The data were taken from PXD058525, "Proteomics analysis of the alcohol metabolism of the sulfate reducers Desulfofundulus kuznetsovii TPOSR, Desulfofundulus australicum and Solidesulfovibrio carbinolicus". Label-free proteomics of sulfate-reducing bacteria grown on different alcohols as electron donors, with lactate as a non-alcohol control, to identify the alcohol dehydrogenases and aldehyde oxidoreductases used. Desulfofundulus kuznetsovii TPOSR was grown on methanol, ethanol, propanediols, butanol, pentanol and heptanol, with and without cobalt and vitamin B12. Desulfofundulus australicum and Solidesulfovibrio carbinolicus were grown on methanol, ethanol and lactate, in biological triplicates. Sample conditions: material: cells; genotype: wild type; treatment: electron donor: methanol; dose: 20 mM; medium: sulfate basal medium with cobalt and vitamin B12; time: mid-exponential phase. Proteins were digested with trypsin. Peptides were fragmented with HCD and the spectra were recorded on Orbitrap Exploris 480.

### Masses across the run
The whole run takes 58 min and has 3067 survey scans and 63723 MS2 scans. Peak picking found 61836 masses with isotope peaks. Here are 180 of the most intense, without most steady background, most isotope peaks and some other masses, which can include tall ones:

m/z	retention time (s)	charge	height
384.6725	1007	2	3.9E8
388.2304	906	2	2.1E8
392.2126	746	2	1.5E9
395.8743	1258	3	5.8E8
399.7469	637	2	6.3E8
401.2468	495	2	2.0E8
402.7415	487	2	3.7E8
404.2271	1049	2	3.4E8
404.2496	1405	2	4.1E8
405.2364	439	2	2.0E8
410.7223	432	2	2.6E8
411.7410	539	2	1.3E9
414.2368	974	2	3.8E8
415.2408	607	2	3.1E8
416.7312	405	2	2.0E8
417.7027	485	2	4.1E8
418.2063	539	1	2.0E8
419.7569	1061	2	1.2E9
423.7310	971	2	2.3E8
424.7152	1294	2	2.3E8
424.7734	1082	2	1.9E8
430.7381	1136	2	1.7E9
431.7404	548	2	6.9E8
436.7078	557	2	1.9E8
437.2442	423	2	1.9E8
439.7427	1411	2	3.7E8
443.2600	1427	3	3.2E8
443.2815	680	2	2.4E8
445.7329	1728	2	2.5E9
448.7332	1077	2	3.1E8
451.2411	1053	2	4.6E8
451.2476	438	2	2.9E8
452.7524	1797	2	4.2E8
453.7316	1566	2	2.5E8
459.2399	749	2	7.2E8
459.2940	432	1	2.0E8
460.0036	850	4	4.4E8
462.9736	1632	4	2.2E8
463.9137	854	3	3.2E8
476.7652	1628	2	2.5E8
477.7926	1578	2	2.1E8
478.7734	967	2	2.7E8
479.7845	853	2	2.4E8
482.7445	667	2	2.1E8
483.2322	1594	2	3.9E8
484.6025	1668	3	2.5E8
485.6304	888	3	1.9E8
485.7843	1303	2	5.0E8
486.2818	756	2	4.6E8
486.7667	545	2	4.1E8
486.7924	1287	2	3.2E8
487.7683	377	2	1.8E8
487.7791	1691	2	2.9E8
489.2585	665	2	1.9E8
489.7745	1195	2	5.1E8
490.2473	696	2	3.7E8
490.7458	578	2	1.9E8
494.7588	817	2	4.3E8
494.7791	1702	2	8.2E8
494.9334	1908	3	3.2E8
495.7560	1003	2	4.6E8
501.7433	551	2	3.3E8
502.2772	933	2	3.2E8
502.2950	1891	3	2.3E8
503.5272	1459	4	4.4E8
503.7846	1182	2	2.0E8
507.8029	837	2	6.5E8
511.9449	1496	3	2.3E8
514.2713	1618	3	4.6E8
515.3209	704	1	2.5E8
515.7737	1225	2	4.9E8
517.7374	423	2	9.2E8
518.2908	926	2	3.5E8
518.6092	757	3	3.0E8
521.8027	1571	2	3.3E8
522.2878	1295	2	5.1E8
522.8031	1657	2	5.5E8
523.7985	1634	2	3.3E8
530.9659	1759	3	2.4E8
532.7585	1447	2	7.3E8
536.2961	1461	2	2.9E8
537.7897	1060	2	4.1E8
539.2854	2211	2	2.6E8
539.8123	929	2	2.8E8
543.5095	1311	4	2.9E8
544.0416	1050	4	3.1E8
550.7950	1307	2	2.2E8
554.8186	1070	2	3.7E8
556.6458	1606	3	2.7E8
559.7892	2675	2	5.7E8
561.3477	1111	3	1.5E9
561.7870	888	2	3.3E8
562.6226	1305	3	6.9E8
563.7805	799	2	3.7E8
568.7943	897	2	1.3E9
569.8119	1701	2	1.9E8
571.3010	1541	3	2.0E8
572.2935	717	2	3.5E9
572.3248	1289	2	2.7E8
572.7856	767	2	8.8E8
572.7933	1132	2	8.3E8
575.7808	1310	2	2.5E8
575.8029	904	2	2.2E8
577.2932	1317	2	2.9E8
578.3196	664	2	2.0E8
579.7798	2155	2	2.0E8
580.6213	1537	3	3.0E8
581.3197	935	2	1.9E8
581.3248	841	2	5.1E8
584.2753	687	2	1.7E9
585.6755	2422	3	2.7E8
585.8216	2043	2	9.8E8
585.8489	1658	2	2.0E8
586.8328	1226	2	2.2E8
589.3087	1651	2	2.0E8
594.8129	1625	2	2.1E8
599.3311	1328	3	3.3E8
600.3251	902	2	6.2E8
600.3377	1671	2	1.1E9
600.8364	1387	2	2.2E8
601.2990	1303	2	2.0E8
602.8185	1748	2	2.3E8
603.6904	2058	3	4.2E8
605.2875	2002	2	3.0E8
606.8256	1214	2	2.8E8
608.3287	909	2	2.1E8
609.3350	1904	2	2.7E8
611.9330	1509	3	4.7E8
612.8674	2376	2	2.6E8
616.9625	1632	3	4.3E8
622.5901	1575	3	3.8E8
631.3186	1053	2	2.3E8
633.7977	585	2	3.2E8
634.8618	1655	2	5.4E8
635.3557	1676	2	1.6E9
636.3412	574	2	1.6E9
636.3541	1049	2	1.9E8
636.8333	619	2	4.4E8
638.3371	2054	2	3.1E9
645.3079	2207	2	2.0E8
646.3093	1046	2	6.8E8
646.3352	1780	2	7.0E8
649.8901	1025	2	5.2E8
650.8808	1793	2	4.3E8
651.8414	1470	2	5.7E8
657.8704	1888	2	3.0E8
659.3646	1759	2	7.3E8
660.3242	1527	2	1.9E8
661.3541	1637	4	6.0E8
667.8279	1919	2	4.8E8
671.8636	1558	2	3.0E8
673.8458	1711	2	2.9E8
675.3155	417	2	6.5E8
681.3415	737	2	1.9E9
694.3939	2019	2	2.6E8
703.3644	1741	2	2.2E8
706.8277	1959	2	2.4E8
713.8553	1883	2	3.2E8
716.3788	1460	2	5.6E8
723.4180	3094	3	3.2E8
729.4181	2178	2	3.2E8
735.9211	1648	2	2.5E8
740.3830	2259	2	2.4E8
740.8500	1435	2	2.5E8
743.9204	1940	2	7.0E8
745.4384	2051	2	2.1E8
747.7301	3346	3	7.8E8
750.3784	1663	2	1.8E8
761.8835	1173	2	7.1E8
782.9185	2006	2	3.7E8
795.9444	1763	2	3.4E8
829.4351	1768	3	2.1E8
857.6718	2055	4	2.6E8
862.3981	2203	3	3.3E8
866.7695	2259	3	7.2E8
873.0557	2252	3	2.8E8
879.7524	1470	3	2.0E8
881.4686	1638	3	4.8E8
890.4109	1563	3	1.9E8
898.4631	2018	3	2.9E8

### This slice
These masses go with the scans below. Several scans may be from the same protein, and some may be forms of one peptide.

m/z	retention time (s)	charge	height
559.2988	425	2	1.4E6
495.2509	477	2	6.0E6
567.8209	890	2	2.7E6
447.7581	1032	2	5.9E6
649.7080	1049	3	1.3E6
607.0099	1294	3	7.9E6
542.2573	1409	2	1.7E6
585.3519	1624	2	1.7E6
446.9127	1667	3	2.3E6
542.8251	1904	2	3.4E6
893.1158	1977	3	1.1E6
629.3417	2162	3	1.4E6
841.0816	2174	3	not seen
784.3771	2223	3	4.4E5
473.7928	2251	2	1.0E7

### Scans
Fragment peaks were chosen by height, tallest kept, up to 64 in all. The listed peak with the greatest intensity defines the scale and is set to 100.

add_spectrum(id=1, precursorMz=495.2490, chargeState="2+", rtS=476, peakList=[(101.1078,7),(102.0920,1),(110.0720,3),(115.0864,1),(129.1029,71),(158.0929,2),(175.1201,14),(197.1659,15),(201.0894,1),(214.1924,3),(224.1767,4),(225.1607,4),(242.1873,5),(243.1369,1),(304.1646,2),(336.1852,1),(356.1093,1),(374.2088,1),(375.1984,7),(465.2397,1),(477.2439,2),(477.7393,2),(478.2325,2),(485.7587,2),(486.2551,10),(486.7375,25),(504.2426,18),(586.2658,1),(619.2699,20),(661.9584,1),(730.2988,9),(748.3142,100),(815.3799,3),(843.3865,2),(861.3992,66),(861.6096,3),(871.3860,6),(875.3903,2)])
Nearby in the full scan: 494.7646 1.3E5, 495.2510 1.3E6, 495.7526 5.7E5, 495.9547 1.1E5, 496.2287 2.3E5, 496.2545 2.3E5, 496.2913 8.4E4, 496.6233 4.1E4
Sequence: KIEDEAER (0.99)
Source protein: Ribonuclease G (C3Y92_07700, A0A4P6I5T2, Solidesulfovibrio carbinolicus)
Peak annotations:
ion	m/z
a1	101.1078
y1-NH3	158.0929
y1	175.1201
internal-EA	201.0894
a2	214.1924
b2-H2O	224.1767
b2-NH3	225.1607
b2	242.1873
internal-IE	243.1369
y2	304.1646
y3	375.1984
b4	486.2551
parent-NH3(2+)	486.7375
y4	504.2426
y5	619.2699
y6-H2O	730.2988
y6	748.3142
b7	815.3799
y7-H2O	843.3865
y7	861.3992

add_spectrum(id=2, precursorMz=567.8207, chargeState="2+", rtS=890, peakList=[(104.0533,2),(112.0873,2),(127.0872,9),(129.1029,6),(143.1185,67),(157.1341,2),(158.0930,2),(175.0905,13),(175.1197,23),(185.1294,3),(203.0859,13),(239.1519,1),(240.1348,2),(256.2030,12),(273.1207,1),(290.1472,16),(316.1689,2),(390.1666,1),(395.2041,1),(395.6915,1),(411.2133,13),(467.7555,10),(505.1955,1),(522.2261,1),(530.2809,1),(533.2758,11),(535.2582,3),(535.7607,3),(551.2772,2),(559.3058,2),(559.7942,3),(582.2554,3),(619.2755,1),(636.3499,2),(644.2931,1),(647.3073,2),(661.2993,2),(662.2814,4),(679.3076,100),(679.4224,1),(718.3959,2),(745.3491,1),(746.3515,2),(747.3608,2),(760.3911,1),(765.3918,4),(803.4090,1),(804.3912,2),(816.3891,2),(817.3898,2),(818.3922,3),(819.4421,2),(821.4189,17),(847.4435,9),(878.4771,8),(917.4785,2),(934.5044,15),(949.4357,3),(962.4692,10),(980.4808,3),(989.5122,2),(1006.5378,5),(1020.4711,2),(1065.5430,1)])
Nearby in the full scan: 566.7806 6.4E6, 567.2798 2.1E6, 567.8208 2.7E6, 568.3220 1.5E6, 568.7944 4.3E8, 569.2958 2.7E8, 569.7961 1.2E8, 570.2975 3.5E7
Sequence: KQIEQLYGR (0.90)
Source protein: Ribonuclease G (C3Y92_07700, A0A4P6I5T2, Solidesulfovibrio carbinolicus)
Peak annotations:
ion	m/z
imm R-NH3	112.0873
y1-NH3	158.0930
y1	175.1197
b2-H2O	239.1519
b2-NH3	240.1348
y3	395.2041
parent-NH3(2+)	559.3058
y5	636.3499
y6	765.3918
y7	878.4771
y8-NH3	989.5122
y8	1006.5378

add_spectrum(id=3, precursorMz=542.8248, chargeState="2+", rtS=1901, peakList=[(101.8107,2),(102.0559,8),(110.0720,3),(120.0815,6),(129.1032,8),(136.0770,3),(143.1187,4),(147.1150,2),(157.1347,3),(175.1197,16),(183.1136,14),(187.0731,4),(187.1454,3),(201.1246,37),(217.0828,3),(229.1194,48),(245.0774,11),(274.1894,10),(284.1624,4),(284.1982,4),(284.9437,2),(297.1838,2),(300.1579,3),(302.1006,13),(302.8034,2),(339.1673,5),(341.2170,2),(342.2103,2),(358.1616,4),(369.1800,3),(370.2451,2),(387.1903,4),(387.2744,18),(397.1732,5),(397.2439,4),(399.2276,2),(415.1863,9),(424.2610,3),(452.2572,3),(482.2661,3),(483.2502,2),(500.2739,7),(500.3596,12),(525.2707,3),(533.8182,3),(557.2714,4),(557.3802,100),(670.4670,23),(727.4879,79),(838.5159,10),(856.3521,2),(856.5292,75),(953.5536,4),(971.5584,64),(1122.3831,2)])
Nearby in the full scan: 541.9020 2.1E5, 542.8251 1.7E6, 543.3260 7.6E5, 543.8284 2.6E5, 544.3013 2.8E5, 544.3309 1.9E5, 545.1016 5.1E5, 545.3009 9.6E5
Sequence: LDEGLGLIVR (0.99)
Source protein: Ribonuclease G (C3Y92_07700, A0A4P6I5T2, Solidesulfovibrio carbinolicus)
Peak annotations:
ion	m/z
imm E	102.0559
y1	175.1197
internal-EG	187.0731
a2	201.1246
internal-DE-CO	217.0828
b2	229.1194
internal-DE	245.0774
y2	274.1894
internal-LGL	284.1982
internal-EGL	300.1579
internal-DEG	302.1006
b3	358.1616
y3-NH3	370.2451
a4	387.1903
y3	387.2744
b4-H2O	397.1732
b4	415.1863
y4	500.3596
parent-H2O(2+)	533.8182
y5	557.3802
y6	670.4670
y7	727.4879
y8-H2O	838.5159
y8	856.5292
y9-H2O	953.5536
y9	971.5584

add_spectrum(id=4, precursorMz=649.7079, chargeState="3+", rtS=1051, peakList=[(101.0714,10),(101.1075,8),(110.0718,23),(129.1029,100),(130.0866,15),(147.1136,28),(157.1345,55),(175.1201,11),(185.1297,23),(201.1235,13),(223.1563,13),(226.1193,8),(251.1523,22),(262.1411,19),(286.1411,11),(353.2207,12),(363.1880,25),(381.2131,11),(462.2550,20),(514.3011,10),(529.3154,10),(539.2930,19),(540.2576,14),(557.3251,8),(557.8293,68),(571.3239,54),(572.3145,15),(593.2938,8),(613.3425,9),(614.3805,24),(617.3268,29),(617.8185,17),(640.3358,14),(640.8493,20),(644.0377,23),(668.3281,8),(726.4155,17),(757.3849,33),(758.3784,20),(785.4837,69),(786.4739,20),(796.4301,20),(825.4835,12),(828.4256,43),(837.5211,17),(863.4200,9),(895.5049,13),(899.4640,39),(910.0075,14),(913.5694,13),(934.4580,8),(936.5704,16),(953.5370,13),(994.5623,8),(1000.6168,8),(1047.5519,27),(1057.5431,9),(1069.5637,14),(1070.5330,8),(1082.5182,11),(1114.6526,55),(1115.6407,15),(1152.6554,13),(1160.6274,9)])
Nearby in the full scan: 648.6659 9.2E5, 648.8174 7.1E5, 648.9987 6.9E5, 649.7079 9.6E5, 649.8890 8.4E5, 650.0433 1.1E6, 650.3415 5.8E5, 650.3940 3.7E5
Sequence: KNQELLVQVVKEPTGHK (0.99)
Source protein: Ribonuclease G (C3Y92_07700, A0A4P6I5T2, Solidesulfovibrio carbinolicus)
Peak annotations:
ion	m/z
imm Q	101.0714
a1	101.1075
imm H	110.0718
y1-H2O	129.1029
y1-NH3	130.0866
y1	147.1136
b2-NH3	226.1193
y5	539.2930
b5	613.3425
parent-NH3(3+)	644.0377
y6	668.3281
b6	726.4155
y7	796.4301
b7	825.4835
y8	895.5049
y16(2+)	910.0075
b8	953.5370
y9	994.5623
Probably mixed in: ALGGSKPLIVTDK/2 at m/z 649.89, with b2 185.1297, y2 262.1411, y3 363.1880, y4 462.2550, b6 514.3011, b9 837.5211, y8 913.5694, y11 1114.6526, b12 1152.6554

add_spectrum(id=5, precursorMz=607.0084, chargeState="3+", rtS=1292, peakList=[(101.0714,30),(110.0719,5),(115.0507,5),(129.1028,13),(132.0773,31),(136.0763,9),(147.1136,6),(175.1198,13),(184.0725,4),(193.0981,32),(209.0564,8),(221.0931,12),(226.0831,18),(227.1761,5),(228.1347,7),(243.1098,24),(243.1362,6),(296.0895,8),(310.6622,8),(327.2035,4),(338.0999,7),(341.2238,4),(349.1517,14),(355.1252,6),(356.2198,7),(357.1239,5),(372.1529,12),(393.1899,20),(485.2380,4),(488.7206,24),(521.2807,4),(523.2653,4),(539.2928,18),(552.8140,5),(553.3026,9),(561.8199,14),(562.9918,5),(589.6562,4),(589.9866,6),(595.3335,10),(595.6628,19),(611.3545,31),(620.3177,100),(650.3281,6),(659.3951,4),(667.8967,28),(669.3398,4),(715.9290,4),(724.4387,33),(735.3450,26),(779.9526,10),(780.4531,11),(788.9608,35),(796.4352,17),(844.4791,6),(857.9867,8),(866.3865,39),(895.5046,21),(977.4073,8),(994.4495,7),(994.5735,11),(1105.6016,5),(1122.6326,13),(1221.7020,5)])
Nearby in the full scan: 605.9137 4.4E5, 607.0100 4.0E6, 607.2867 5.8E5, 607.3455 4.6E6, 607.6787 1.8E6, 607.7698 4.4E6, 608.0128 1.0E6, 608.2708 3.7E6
Against scan 4, the neutral mass is about 128.10 Da lighter. Recurring here: that scan's y1, y5, y7, y8 and y9. Shifted by that mass: that scan's b5 to 485.2380 (b4 here).
Sequence: NQELLVQVVKEPTGHK (0.99)
Source protein: Ribonuclease G (C3Y92_07700, A0A4P6I5T2, Solidesulfovibrio carbinolicus)
Peak annotations:
ion	m/z
imm Q	101.0714
imm H	110.0719
y1-H2O	129.1028
y1	147.1136
b2-NH3	226.0831
internal-LL	227.1761
internal-VQ	228.1347
b2	243.1098
internal-EL	243.1362
internal-VQV	327.2035
b3-NH3	355.1252
internal-ELL	356.2198
b3	372.1529
internal-PTGH	393.1899
b4	485.2380
y5-H2O	521.2807
y5	539.2928
y10-H2O(2+)	552.8140
y10-NH3(2+)	553.3026
y10(2+)	561.8199
y11(2+)	611.3545
y6-H2O	650.3281
y12(2+)	667.8967
y13-NH3(2+)	715.9290
y13(2+)	724.4387
y14-H2O(2+)	779.9526
y14-NH3(2+)	780.4531
y14(2+)	788.9608
y7	796.4352
y15-NH3(2+)	844.4791
y8	895.5046
y9	994.5735
y10-NH3	1105.6016
y10	1122.6326
y11	1221.7020
Probably mixed in: GYQMDPANYR/2 at m/z 607.77, with y1 175.1198, b2 221.0931, b3 349.1517, y4 523.2653, y5 620.3177, y6 735.3450, y7 866.3865, y8 994.4495

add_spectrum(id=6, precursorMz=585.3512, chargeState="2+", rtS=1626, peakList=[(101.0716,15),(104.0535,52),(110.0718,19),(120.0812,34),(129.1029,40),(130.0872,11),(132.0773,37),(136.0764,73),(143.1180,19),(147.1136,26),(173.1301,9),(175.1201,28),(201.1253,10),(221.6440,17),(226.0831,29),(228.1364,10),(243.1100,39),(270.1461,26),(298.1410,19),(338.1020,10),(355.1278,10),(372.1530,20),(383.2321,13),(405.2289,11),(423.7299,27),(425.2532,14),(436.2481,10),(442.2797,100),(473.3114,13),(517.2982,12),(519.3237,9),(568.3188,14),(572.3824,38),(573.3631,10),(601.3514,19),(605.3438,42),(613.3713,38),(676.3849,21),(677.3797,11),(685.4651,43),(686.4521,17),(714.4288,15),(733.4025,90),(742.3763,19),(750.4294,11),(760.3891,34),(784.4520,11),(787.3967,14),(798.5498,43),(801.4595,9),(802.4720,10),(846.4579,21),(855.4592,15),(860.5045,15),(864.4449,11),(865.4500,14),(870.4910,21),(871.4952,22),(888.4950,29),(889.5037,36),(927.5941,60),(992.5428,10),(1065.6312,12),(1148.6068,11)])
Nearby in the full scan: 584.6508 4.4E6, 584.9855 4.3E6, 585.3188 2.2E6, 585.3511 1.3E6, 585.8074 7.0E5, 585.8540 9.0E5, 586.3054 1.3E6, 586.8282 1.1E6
Compared with scan 5, this peptide measures about 649.32 Da lighter. Recurring here: scan 5's b2, b3 and y1. Shifted by that mass: that scan's y10 to 473.3114 (y4 here), y11 to 572.3824 (y5 here).
Sequence: NQELLVQVVK (0.99)
Source protein: Ribonuclease G (C3Y92_07700, A0A4P6I5T2, Solidesulfovibrio carbinolicus)
Peak annotations:
ion	m/z
imm Q	101.0716
y1-H2O	129.1029
y1-NH3	130.0872
y1	147.1136
b2-NH3	226.0831
b2	243.1100
b3-NH3	355.1278
b3	372.1530
y4	473.3114
y9-H2O(2+)	519.3237
y5	572.3824
y6	685.4651
y7	798.5498
y8	927.5941
Probably mixed in: FTRPVLSSMGAYPAVR/3 at m/z 584.65, with y1 175.1201, b3 405.2289, y4 442.2797, b5 601.3514, y5 605.3438, y6 676.3849, y7 733.4025, y8 864.4449, b8 888.4950

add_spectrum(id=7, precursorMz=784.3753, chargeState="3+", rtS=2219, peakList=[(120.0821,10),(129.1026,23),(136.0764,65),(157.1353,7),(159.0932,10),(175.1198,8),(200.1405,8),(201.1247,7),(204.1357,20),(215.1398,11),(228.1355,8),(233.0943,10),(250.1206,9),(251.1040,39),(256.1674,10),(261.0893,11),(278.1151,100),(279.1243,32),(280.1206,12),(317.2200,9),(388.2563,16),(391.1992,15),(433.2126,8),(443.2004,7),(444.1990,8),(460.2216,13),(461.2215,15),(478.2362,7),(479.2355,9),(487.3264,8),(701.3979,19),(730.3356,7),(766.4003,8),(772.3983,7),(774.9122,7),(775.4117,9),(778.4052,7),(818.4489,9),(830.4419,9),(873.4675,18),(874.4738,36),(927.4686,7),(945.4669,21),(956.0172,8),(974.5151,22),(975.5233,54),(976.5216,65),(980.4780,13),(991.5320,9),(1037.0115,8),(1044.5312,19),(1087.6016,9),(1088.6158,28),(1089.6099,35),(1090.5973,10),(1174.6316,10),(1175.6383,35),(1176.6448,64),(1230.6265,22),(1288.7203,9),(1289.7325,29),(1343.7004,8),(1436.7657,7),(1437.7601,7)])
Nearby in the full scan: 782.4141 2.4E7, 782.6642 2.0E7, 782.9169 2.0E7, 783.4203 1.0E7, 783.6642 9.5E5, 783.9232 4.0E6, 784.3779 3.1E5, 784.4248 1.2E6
Sequence: DYLTDDVGEIWVDEPETAKR (0.90)
Source protein: Ribonuclease G (C3Y92_07700, A0A4P6I5T2, Solidesulfovibrio carbinolicus)
Peak annotations:
ion	m/z
imm Y	136.0764
imm W	159.0932
y1	175.1198
a2	251.1040
b2-H2O	261.0893
y6	701.3979
y7	830.4419
y8	945.4669
y17(2+)	980.4780
y18(2+)	1037.0115
y9	1044.5312
y10	1230.6265
y11	1343.7004
Probably mixed in: YNLSLTGDDVVALGK/2 at m/z 782.92, with y2 204.1357, b2 278.1151, y3 317.2200, y4 388.2563, b3 391.1992, y5 487.3264, y9 873.4675, y10 974.5151, y11 1087.6016, y12 1174.6316

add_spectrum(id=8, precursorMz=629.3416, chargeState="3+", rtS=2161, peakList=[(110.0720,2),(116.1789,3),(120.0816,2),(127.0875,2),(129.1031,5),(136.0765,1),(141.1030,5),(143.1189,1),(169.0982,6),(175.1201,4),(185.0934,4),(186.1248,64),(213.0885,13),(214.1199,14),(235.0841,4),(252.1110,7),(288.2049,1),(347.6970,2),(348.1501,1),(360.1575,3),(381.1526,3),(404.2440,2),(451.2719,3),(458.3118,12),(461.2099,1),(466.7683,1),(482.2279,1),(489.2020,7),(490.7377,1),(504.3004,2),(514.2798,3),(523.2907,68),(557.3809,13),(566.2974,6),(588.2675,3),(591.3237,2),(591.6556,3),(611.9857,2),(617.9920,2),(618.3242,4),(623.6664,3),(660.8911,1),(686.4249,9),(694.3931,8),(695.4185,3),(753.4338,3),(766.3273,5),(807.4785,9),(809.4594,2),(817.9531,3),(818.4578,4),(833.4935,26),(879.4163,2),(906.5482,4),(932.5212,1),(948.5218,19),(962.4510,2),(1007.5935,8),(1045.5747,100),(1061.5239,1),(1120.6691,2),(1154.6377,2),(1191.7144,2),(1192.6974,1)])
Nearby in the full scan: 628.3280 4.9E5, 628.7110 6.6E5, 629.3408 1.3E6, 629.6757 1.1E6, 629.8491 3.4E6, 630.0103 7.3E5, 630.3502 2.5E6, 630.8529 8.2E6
Sequence: NHEWQALTVLKDIYR (0.99)
Source protein: Ribonuclease G (C3Y92_07700, A0A4P6I5T2, Solidesulfovibrio carbinolicus)
Peak annotations:
ion	m/z
imm H	110.0720
imm Y	136.0765
y1	175.1201
b2-NH3	235.0841
b2	252.1110
y5(2+)	347.6970
b5(2+)	348.1501
b3	381.1526
y6(2+)	404.2440
y3	451.2719
b8-NH3(2+)	482.2279
b8(2+)	490.7377
y8(2+)	504.3004
y4	566.2974
y14(3+)	591.3237
y14(3+) iso1	591.6556
parent-NH3(3+)	623.6664
y5	694.3931
y12(2+)	753.4338
b6	766.3273
y6	807.4785
y13(2+)	817.9531
y13(2+) iso1	818.4578
b7	879.4163
y7	906.5482
b8-H2O	962.4510
y8	1007.5935
b9-H2O	1061.5239
y9	1120.6691
y10	1191.7144
Probably mixed in: NVPDFEVGLLR/2 at m/z 629.85, with b2 214.1199, y2 288.2049, y4 458.3118, y5 557.3809, y6 686.4249, y7 833.4935, y8 948.5218, y9 1045.5747

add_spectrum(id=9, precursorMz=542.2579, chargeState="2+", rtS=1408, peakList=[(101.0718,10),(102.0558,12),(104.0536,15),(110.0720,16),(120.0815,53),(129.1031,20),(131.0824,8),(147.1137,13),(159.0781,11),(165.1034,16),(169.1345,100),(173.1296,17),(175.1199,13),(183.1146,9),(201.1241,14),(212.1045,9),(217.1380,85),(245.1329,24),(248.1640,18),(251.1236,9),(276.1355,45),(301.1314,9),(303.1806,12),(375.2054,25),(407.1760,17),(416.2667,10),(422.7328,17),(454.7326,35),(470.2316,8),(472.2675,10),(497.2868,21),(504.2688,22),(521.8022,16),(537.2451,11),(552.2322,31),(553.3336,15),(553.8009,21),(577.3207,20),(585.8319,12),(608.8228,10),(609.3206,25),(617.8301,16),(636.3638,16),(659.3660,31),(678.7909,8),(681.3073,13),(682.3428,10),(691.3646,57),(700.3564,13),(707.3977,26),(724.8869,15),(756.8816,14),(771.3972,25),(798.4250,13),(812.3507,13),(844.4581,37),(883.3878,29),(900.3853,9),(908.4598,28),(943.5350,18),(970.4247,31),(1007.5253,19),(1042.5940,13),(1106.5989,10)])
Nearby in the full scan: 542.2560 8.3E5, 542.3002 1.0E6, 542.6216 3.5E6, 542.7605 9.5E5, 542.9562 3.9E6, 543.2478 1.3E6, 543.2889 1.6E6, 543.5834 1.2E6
Sequence: LSAMEEEFK (0.99)
Source protein: Ribonuclease G (C3Y92_07700, A0A4P6I5T2, Solidesulfovibrio carbinolicus)
Peak annotations:
ion	m/z
imm E	102.0558
imm M	104.0536
imm F	120.0815
y1-H2O	129.1031
y1	147.1137
a2	173.1296
b2-H2O	183.1146
b2	201.1241
y5	681.3073
y6	812.3507
y7	883.3878
y8	970.4247
Probably mixed in: LMFQVVHAM[Oxidation]HLAGR/3 at m/z 542.62, with y1 175.1199, b2 245.1329, y3 303.1806, y6 700.3564, y7 771.3972, y8 908.4598, y9 1007.5253, y10 1106.5989

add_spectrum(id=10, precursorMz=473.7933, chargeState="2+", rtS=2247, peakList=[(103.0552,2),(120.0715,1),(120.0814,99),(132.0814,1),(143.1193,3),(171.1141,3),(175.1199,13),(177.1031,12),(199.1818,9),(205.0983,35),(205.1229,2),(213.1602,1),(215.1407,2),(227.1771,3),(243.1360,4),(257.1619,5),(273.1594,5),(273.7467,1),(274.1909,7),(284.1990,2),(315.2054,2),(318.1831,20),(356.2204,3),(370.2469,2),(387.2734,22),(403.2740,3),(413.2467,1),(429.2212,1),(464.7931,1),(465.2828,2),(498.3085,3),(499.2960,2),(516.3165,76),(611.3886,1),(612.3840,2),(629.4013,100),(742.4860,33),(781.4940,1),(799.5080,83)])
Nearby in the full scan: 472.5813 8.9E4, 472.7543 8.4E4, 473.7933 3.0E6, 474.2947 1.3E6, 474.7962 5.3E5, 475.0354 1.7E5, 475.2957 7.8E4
Sequence: FGLLEIVR (0.99)
Source protein: Ribonuclease G (C3Y92_07700, A0A4P6I5T2, Solidesulfovibrio carbinolicus)
Peak annotations:
ion	m/z
imm F	120.0814
internal-GL-CO	143.1193
internal-GL	171.1141
y1	175.1199
a2	177.1031
internal-LL-CO	199.1818
b2	205.0983
internal-IV	213.1602
internal-LE-CO	215.1407
internal-LL	227.1771
internal-LE	243.1360
y2-NH3	257.1619
y2	274.1909
internal-GLL	284.1990
y5(2+)	315.2054
b3	318.1831
internal-LLE	356.2204
y3-NH3	370.2469
y3	387.2734
parent-NH3(2+)	465.2828
y4-H2O	498.3085
y4	516.3165
y5-H2O	611.3886
y5	629.4013
y6	742.4860
y7-H2O	781.4940
y7	799.5080

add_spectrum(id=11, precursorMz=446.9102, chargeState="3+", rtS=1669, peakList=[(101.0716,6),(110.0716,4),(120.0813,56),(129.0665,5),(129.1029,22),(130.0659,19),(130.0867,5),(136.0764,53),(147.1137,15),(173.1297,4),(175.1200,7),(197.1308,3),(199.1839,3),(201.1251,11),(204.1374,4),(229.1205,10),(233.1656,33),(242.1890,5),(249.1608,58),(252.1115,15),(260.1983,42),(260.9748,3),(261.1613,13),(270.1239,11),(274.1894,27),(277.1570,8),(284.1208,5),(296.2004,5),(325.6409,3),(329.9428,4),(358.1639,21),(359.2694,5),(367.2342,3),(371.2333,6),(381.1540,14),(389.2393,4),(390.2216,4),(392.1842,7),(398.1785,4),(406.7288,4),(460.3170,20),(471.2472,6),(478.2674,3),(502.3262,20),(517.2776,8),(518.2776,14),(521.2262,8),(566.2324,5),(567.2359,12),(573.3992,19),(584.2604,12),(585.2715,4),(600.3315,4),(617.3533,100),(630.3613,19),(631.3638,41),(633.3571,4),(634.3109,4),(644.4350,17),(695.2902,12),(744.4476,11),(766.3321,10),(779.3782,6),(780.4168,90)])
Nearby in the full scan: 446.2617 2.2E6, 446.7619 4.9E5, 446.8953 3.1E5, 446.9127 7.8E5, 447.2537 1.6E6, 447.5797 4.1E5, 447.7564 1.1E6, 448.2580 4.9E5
Against scan 8, the neutral mass is about 547.29 Da lighter. Shared peaks include scan 8's b2, b3 and b6. Shifted by that mass: scan 8's y10 to 644.4350 (y6 here).
Sequence: NHEWQALTVLK (0.90)
Source protein: Ribonuclease G (C3Y92_07700, A0A4P6I5T2, Solidesulfovibrio carbinolicus)
Peak annotations:
ion	m/z
imm Q	101.0716
imm H	110.0716
y1-H2O	129.1029
y1-NH3	130.0867
y1	147.1137
y2-H2O	242.1890
b2	252.1115
y2	260.1983
b4(2+)	284.1208
y3	359.2694
b3	381.1540
y4	460.3170
b4	567.2359
y5	573.3992
y6	644.4350
b5	695.2902
b6	766.3321
Probably mixed in: LYDLELK/2 at m/z 447.26, with b2 277.1570, y3 389.2393, b3 392.1842, y4 502.3262, y5 617.3533, b5 634.3109, y6 780.4168

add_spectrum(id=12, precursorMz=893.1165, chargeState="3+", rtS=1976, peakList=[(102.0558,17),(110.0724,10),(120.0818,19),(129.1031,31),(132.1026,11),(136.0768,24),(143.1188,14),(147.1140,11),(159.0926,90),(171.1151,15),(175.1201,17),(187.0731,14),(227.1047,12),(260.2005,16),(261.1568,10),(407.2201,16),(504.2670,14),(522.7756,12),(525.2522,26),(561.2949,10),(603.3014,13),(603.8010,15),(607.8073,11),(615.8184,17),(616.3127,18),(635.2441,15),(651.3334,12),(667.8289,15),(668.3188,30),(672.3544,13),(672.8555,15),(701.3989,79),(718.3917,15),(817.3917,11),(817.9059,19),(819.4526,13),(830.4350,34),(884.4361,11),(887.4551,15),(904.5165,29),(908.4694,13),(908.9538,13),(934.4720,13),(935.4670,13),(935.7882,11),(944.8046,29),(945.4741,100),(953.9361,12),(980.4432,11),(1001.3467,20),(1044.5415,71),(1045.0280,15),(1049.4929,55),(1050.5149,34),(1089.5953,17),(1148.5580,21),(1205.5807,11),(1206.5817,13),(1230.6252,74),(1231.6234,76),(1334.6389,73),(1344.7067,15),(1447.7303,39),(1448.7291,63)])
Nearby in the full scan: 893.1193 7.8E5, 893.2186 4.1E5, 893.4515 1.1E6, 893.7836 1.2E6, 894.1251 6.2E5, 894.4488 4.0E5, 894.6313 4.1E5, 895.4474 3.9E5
Relative to scan 7, this peptide measures about 326.22 Da heavier. Shared peaks include that scan's y1, y6, y7, y8, y9 and y10.
Sequence: AVRDYLTDDVGEIWVDEPETAKR (0.99)
Source protein: Ribonuclease G (C3Y92_07700, A0A4P6I5T2, Solidesulfovibrio carbinolicus)
Peak annotations:
ion	m/z
imm E	102.0558
imm Y	136.0768
a2	143.1188
imm W	159.0926
b2	171.1151
y1	175.1201
internal-GE	187.0731
internal-EP	227.1047
y7-NH3(2+)	407.2201
y9(2+)	522.7756
b9(2+)	525.2522
b11(2+)	603.3014
b11(2+) iso1	603.8010
y10(2+)	615.8184
b12(2+)	667.8289
y11(2+)	672.3544
y11(2+) iso1	672.8555
y6	701.3989
b6	718.3917
b14(2+)	817.3917
b7	819.4526
y7	830.4350
parent-NH3(3+)	887.4551
b8	934.4720
b8 iso1	935.4670
y8	945.4741
b17-NH3(2+)	980.4432
y9	1044.5415
b9	1049.4929
b10	1148.5580
b11	1205.5807
b11 iso1	1206.5817
y10	1230.6252
y10 iso1	1231.6234
b12	1334.6389
b13	1447.7303
b13 iso1	1448.7291

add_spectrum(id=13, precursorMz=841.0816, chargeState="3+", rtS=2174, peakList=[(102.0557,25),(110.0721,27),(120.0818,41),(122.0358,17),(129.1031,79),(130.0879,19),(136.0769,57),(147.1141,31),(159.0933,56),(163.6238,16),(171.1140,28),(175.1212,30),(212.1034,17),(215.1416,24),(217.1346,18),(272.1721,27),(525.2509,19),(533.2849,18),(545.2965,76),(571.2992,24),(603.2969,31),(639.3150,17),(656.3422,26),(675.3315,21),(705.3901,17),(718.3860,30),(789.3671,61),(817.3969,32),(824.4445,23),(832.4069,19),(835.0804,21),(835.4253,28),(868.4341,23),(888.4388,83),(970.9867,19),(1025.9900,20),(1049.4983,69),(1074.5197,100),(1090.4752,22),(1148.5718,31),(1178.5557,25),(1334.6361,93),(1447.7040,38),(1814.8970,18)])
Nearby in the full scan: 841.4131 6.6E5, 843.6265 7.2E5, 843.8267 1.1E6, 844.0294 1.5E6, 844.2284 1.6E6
Relative to scan 12, this peptide measures about 156.10 Da lighter. Recurring here: that scan's b6, b9, b9(2+), b10, b11(2+), b12, b13 and b14(2+). Moved by the same mass: that scan's y6 to 545.2965 (y5 here), y8 to 789.3671 (y7 here), y9 to 888.4388 (y8 here), y10 to 1074.5197 (y9 here).
Sequence: AVRDYLTDDVGEIWVDEPETAK (0.99)
Source protein: Ribonuclease G (C3Y92_07700, A0A4P6I5T2, Solidesulfovibrio carbinolicus)
Peak annotations:
ion	m/z
imm E	102.0557
y1-H2O	129.1031
y1-NH3	130.0879
imm Y	136.0769
y1	147.1141
imm W	159.0933
b2	171.1140
internal-LT	215.1416
b9(2+)	525.2509
y5	545.2965
b11(2+)	603.2969
b6	718.3860
y7	789.3671
b14(2+)	817.3969
parent-H2O(3+)	835.0804
y8	888.4388
b9	1049.4983
y9	1074.5197
b10	1148.5718
b12	1334.6361
b13	1447.7040

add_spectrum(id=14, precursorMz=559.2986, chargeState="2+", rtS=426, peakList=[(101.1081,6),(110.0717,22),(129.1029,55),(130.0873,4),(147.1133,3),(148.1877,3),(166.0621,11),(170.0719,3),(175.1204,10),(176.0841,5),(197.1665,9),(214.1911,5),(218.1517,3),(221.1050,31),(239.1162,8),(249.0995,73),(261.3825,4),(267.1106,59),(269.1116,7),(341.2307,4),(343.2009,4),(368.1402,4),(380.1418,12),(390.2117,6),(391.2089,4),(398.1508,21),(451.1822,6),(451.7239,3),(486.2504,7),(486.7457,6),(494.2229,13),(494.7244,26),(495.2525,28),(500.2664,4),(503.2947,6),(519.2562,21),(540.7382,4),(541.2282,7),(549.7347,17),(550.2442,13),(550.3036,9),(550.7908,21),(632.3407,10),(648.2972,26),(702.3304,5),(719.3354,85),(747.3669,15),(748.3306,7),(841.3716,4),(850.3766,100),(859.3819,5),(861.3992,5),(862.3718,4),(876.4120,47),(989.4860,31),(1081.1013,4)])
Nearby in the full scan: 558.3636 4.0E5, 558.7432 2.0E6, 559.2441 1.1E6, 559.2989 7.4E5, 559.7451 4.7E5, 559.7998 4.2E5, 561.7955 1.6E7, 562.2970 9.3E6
Against scan 1, the neutral mass is about 128.10 Da heavier. The peaks in common include scan 1's b4. Moved by the same mass: that scan's y3 to 503.2947 (y4 here), y4 to 632.3407 (y5 here), y5 to 747.3669 (y6 here), y6 to 876.4120 (y7 here), y7 to 989.4860 (y8 here).
Sequence: KIEDEAERK (0.98)
Source protein: Ribonuclease G (C3Y92_07700, A0A4P6I5T2, Solidesulfovibrio carbinolicus)
Peak annotations:
ion	m/z
a1	101.1081
y1-H2O	129.1029
y1-NH3	130.0873
y1	147.1133
a2	214.1911
b4	486.2504
y8(2+)	495.2525
y4	503.2947
parent-NH3(2+)	550.7908
y5	632.3407
y6	747.3669
y7-NH3	859.3819
y7	876.4120
y8	989.4860
Probably mixed in: EHMAEENTR/2 at m/z 558.74, with y1 175.1204, b2 267.1106, y3 390.2117, b3 398.1508, y4 519.2562, y5 648.2972, y6 719.3354, y7 850.3766

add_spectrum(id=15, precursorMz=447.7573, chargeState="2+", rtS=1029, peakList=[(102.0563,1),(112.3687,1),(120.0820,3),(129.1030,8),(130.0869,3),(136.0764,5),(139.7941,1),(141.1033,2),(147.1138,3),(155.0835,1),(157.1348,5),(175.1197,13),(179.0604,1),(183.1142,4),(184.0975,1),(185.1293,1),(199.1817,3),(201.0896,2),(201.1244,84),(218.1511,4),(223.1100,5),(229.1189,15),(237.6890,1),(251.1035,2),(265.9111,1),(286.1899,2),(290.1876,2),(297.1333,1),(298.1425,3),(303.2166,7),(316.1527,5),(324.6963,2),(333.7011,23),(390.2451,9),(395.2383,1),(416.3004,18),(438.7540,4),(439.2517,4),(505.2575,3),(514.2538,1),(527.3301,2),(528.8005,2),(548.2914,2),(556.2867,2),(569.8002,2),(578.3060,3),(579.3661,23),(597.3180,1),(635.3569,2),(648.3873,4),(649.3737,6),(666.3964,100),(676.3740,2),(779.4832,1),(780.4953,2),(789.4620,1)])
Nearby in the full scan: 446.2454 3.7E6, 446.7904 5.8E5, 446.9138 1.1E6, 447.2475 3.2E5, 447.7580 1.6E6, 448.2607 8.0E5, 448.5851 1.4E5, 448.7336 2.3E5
Sequence: DLSYLKR (0.99)
Source protein: Ribonuclease G (C3Y92_07700, A0A4P6I5T2, Solidesulfovibrio carbinolicus)
Peak annotations:
ion	m/z
imm Y	136.0764
y1	175.1197
a2	201.1244
internal-SY-CO	223.1100
b2	229.1189
internal-SY	251.1035
y2-NH3	286.1899
y4(2+)	290.1876
b3-H2O	298.1425
y2	303.2166
b3	316.1527
y5-H2O(2+)	324.6963
y5(2+)	333.7011
y6(2+)	390.2451
y3	416.3004
parent-H2O(2+)	438.7540
parent-H2O(2+) iso1	439.2517
y4	579.3661
y5-H2O	648.3873
y5-NH3	649.3737
y5	666.3964
y6	779.4832

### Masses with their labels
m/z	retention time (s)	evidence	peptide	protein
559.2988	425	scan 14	KIEDEAERK	Ribonuclease G (A0A4P6I5T2)
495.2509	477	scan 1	KIEDEAER	Ribonuclease G (A0A4P6I5T2)
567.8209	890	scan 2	KQIEQLYGR	Ribonuclease G (A0A4P6I5T2)
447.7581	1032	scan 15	DLSYLKR	Ribonuclease G (A0A4P6I5T2)
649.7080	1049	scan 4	KNQELLVQVVKEPTGHK	Ribonuclease G (A0A4P6I5T2)
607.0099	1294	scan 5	NQELLVQVVKEPTGHK	Ribonuclease G (A0A4P6I5T2)
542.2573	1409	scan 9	LSAMEEEFK	Ribonuclease G (A0A4P6I5T2)
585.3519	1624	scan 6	NQELLVQVVK	Ribonuclease G (A0A4P6I5T2)
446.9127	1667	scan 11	NHEWQALTVLK	Ribonuclease G (A0A4P6I5T2)
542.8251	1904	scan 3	LDEGLGLIVR	Ribonuclease G (A0A4P6I5T2)
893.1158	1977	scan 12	AVRDYLTDDVGEIWVDEPETAKR	Ribonuclease G (A0A4P6I5T2)
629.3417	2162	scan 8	NHEWQALTVLKDIYR	Ribonuclease G (A0A4P6I5T2)
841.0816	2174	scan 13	AVRDYLTDDVGEIWVDEPETAK	Ribonuclease G (A0A4P6I5T2)
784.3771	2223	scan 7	DYLTDDVGEIWVDEPETAKR	Ribonuclease G (A0A4P6I5T2)
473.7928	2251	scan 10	FGLLEIVR	Ribonuclease G (A0A4P6I5T2)

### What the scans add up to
- Scans 1, 2, 3, 4, 5, 6, 7, 8, 9, 10, 11, 12, 13, 14 and 15: 15 peptides of Ribonuclease G (C3Y92_07700, A0A4P6I5T2, Solidesulfovibrio carbinolicus). These scans cover residues 107-123, 152-160, 171-180, 194-200, 228-250, 284-292, 393-400, 426-440 and 471-479 of its 487 residues.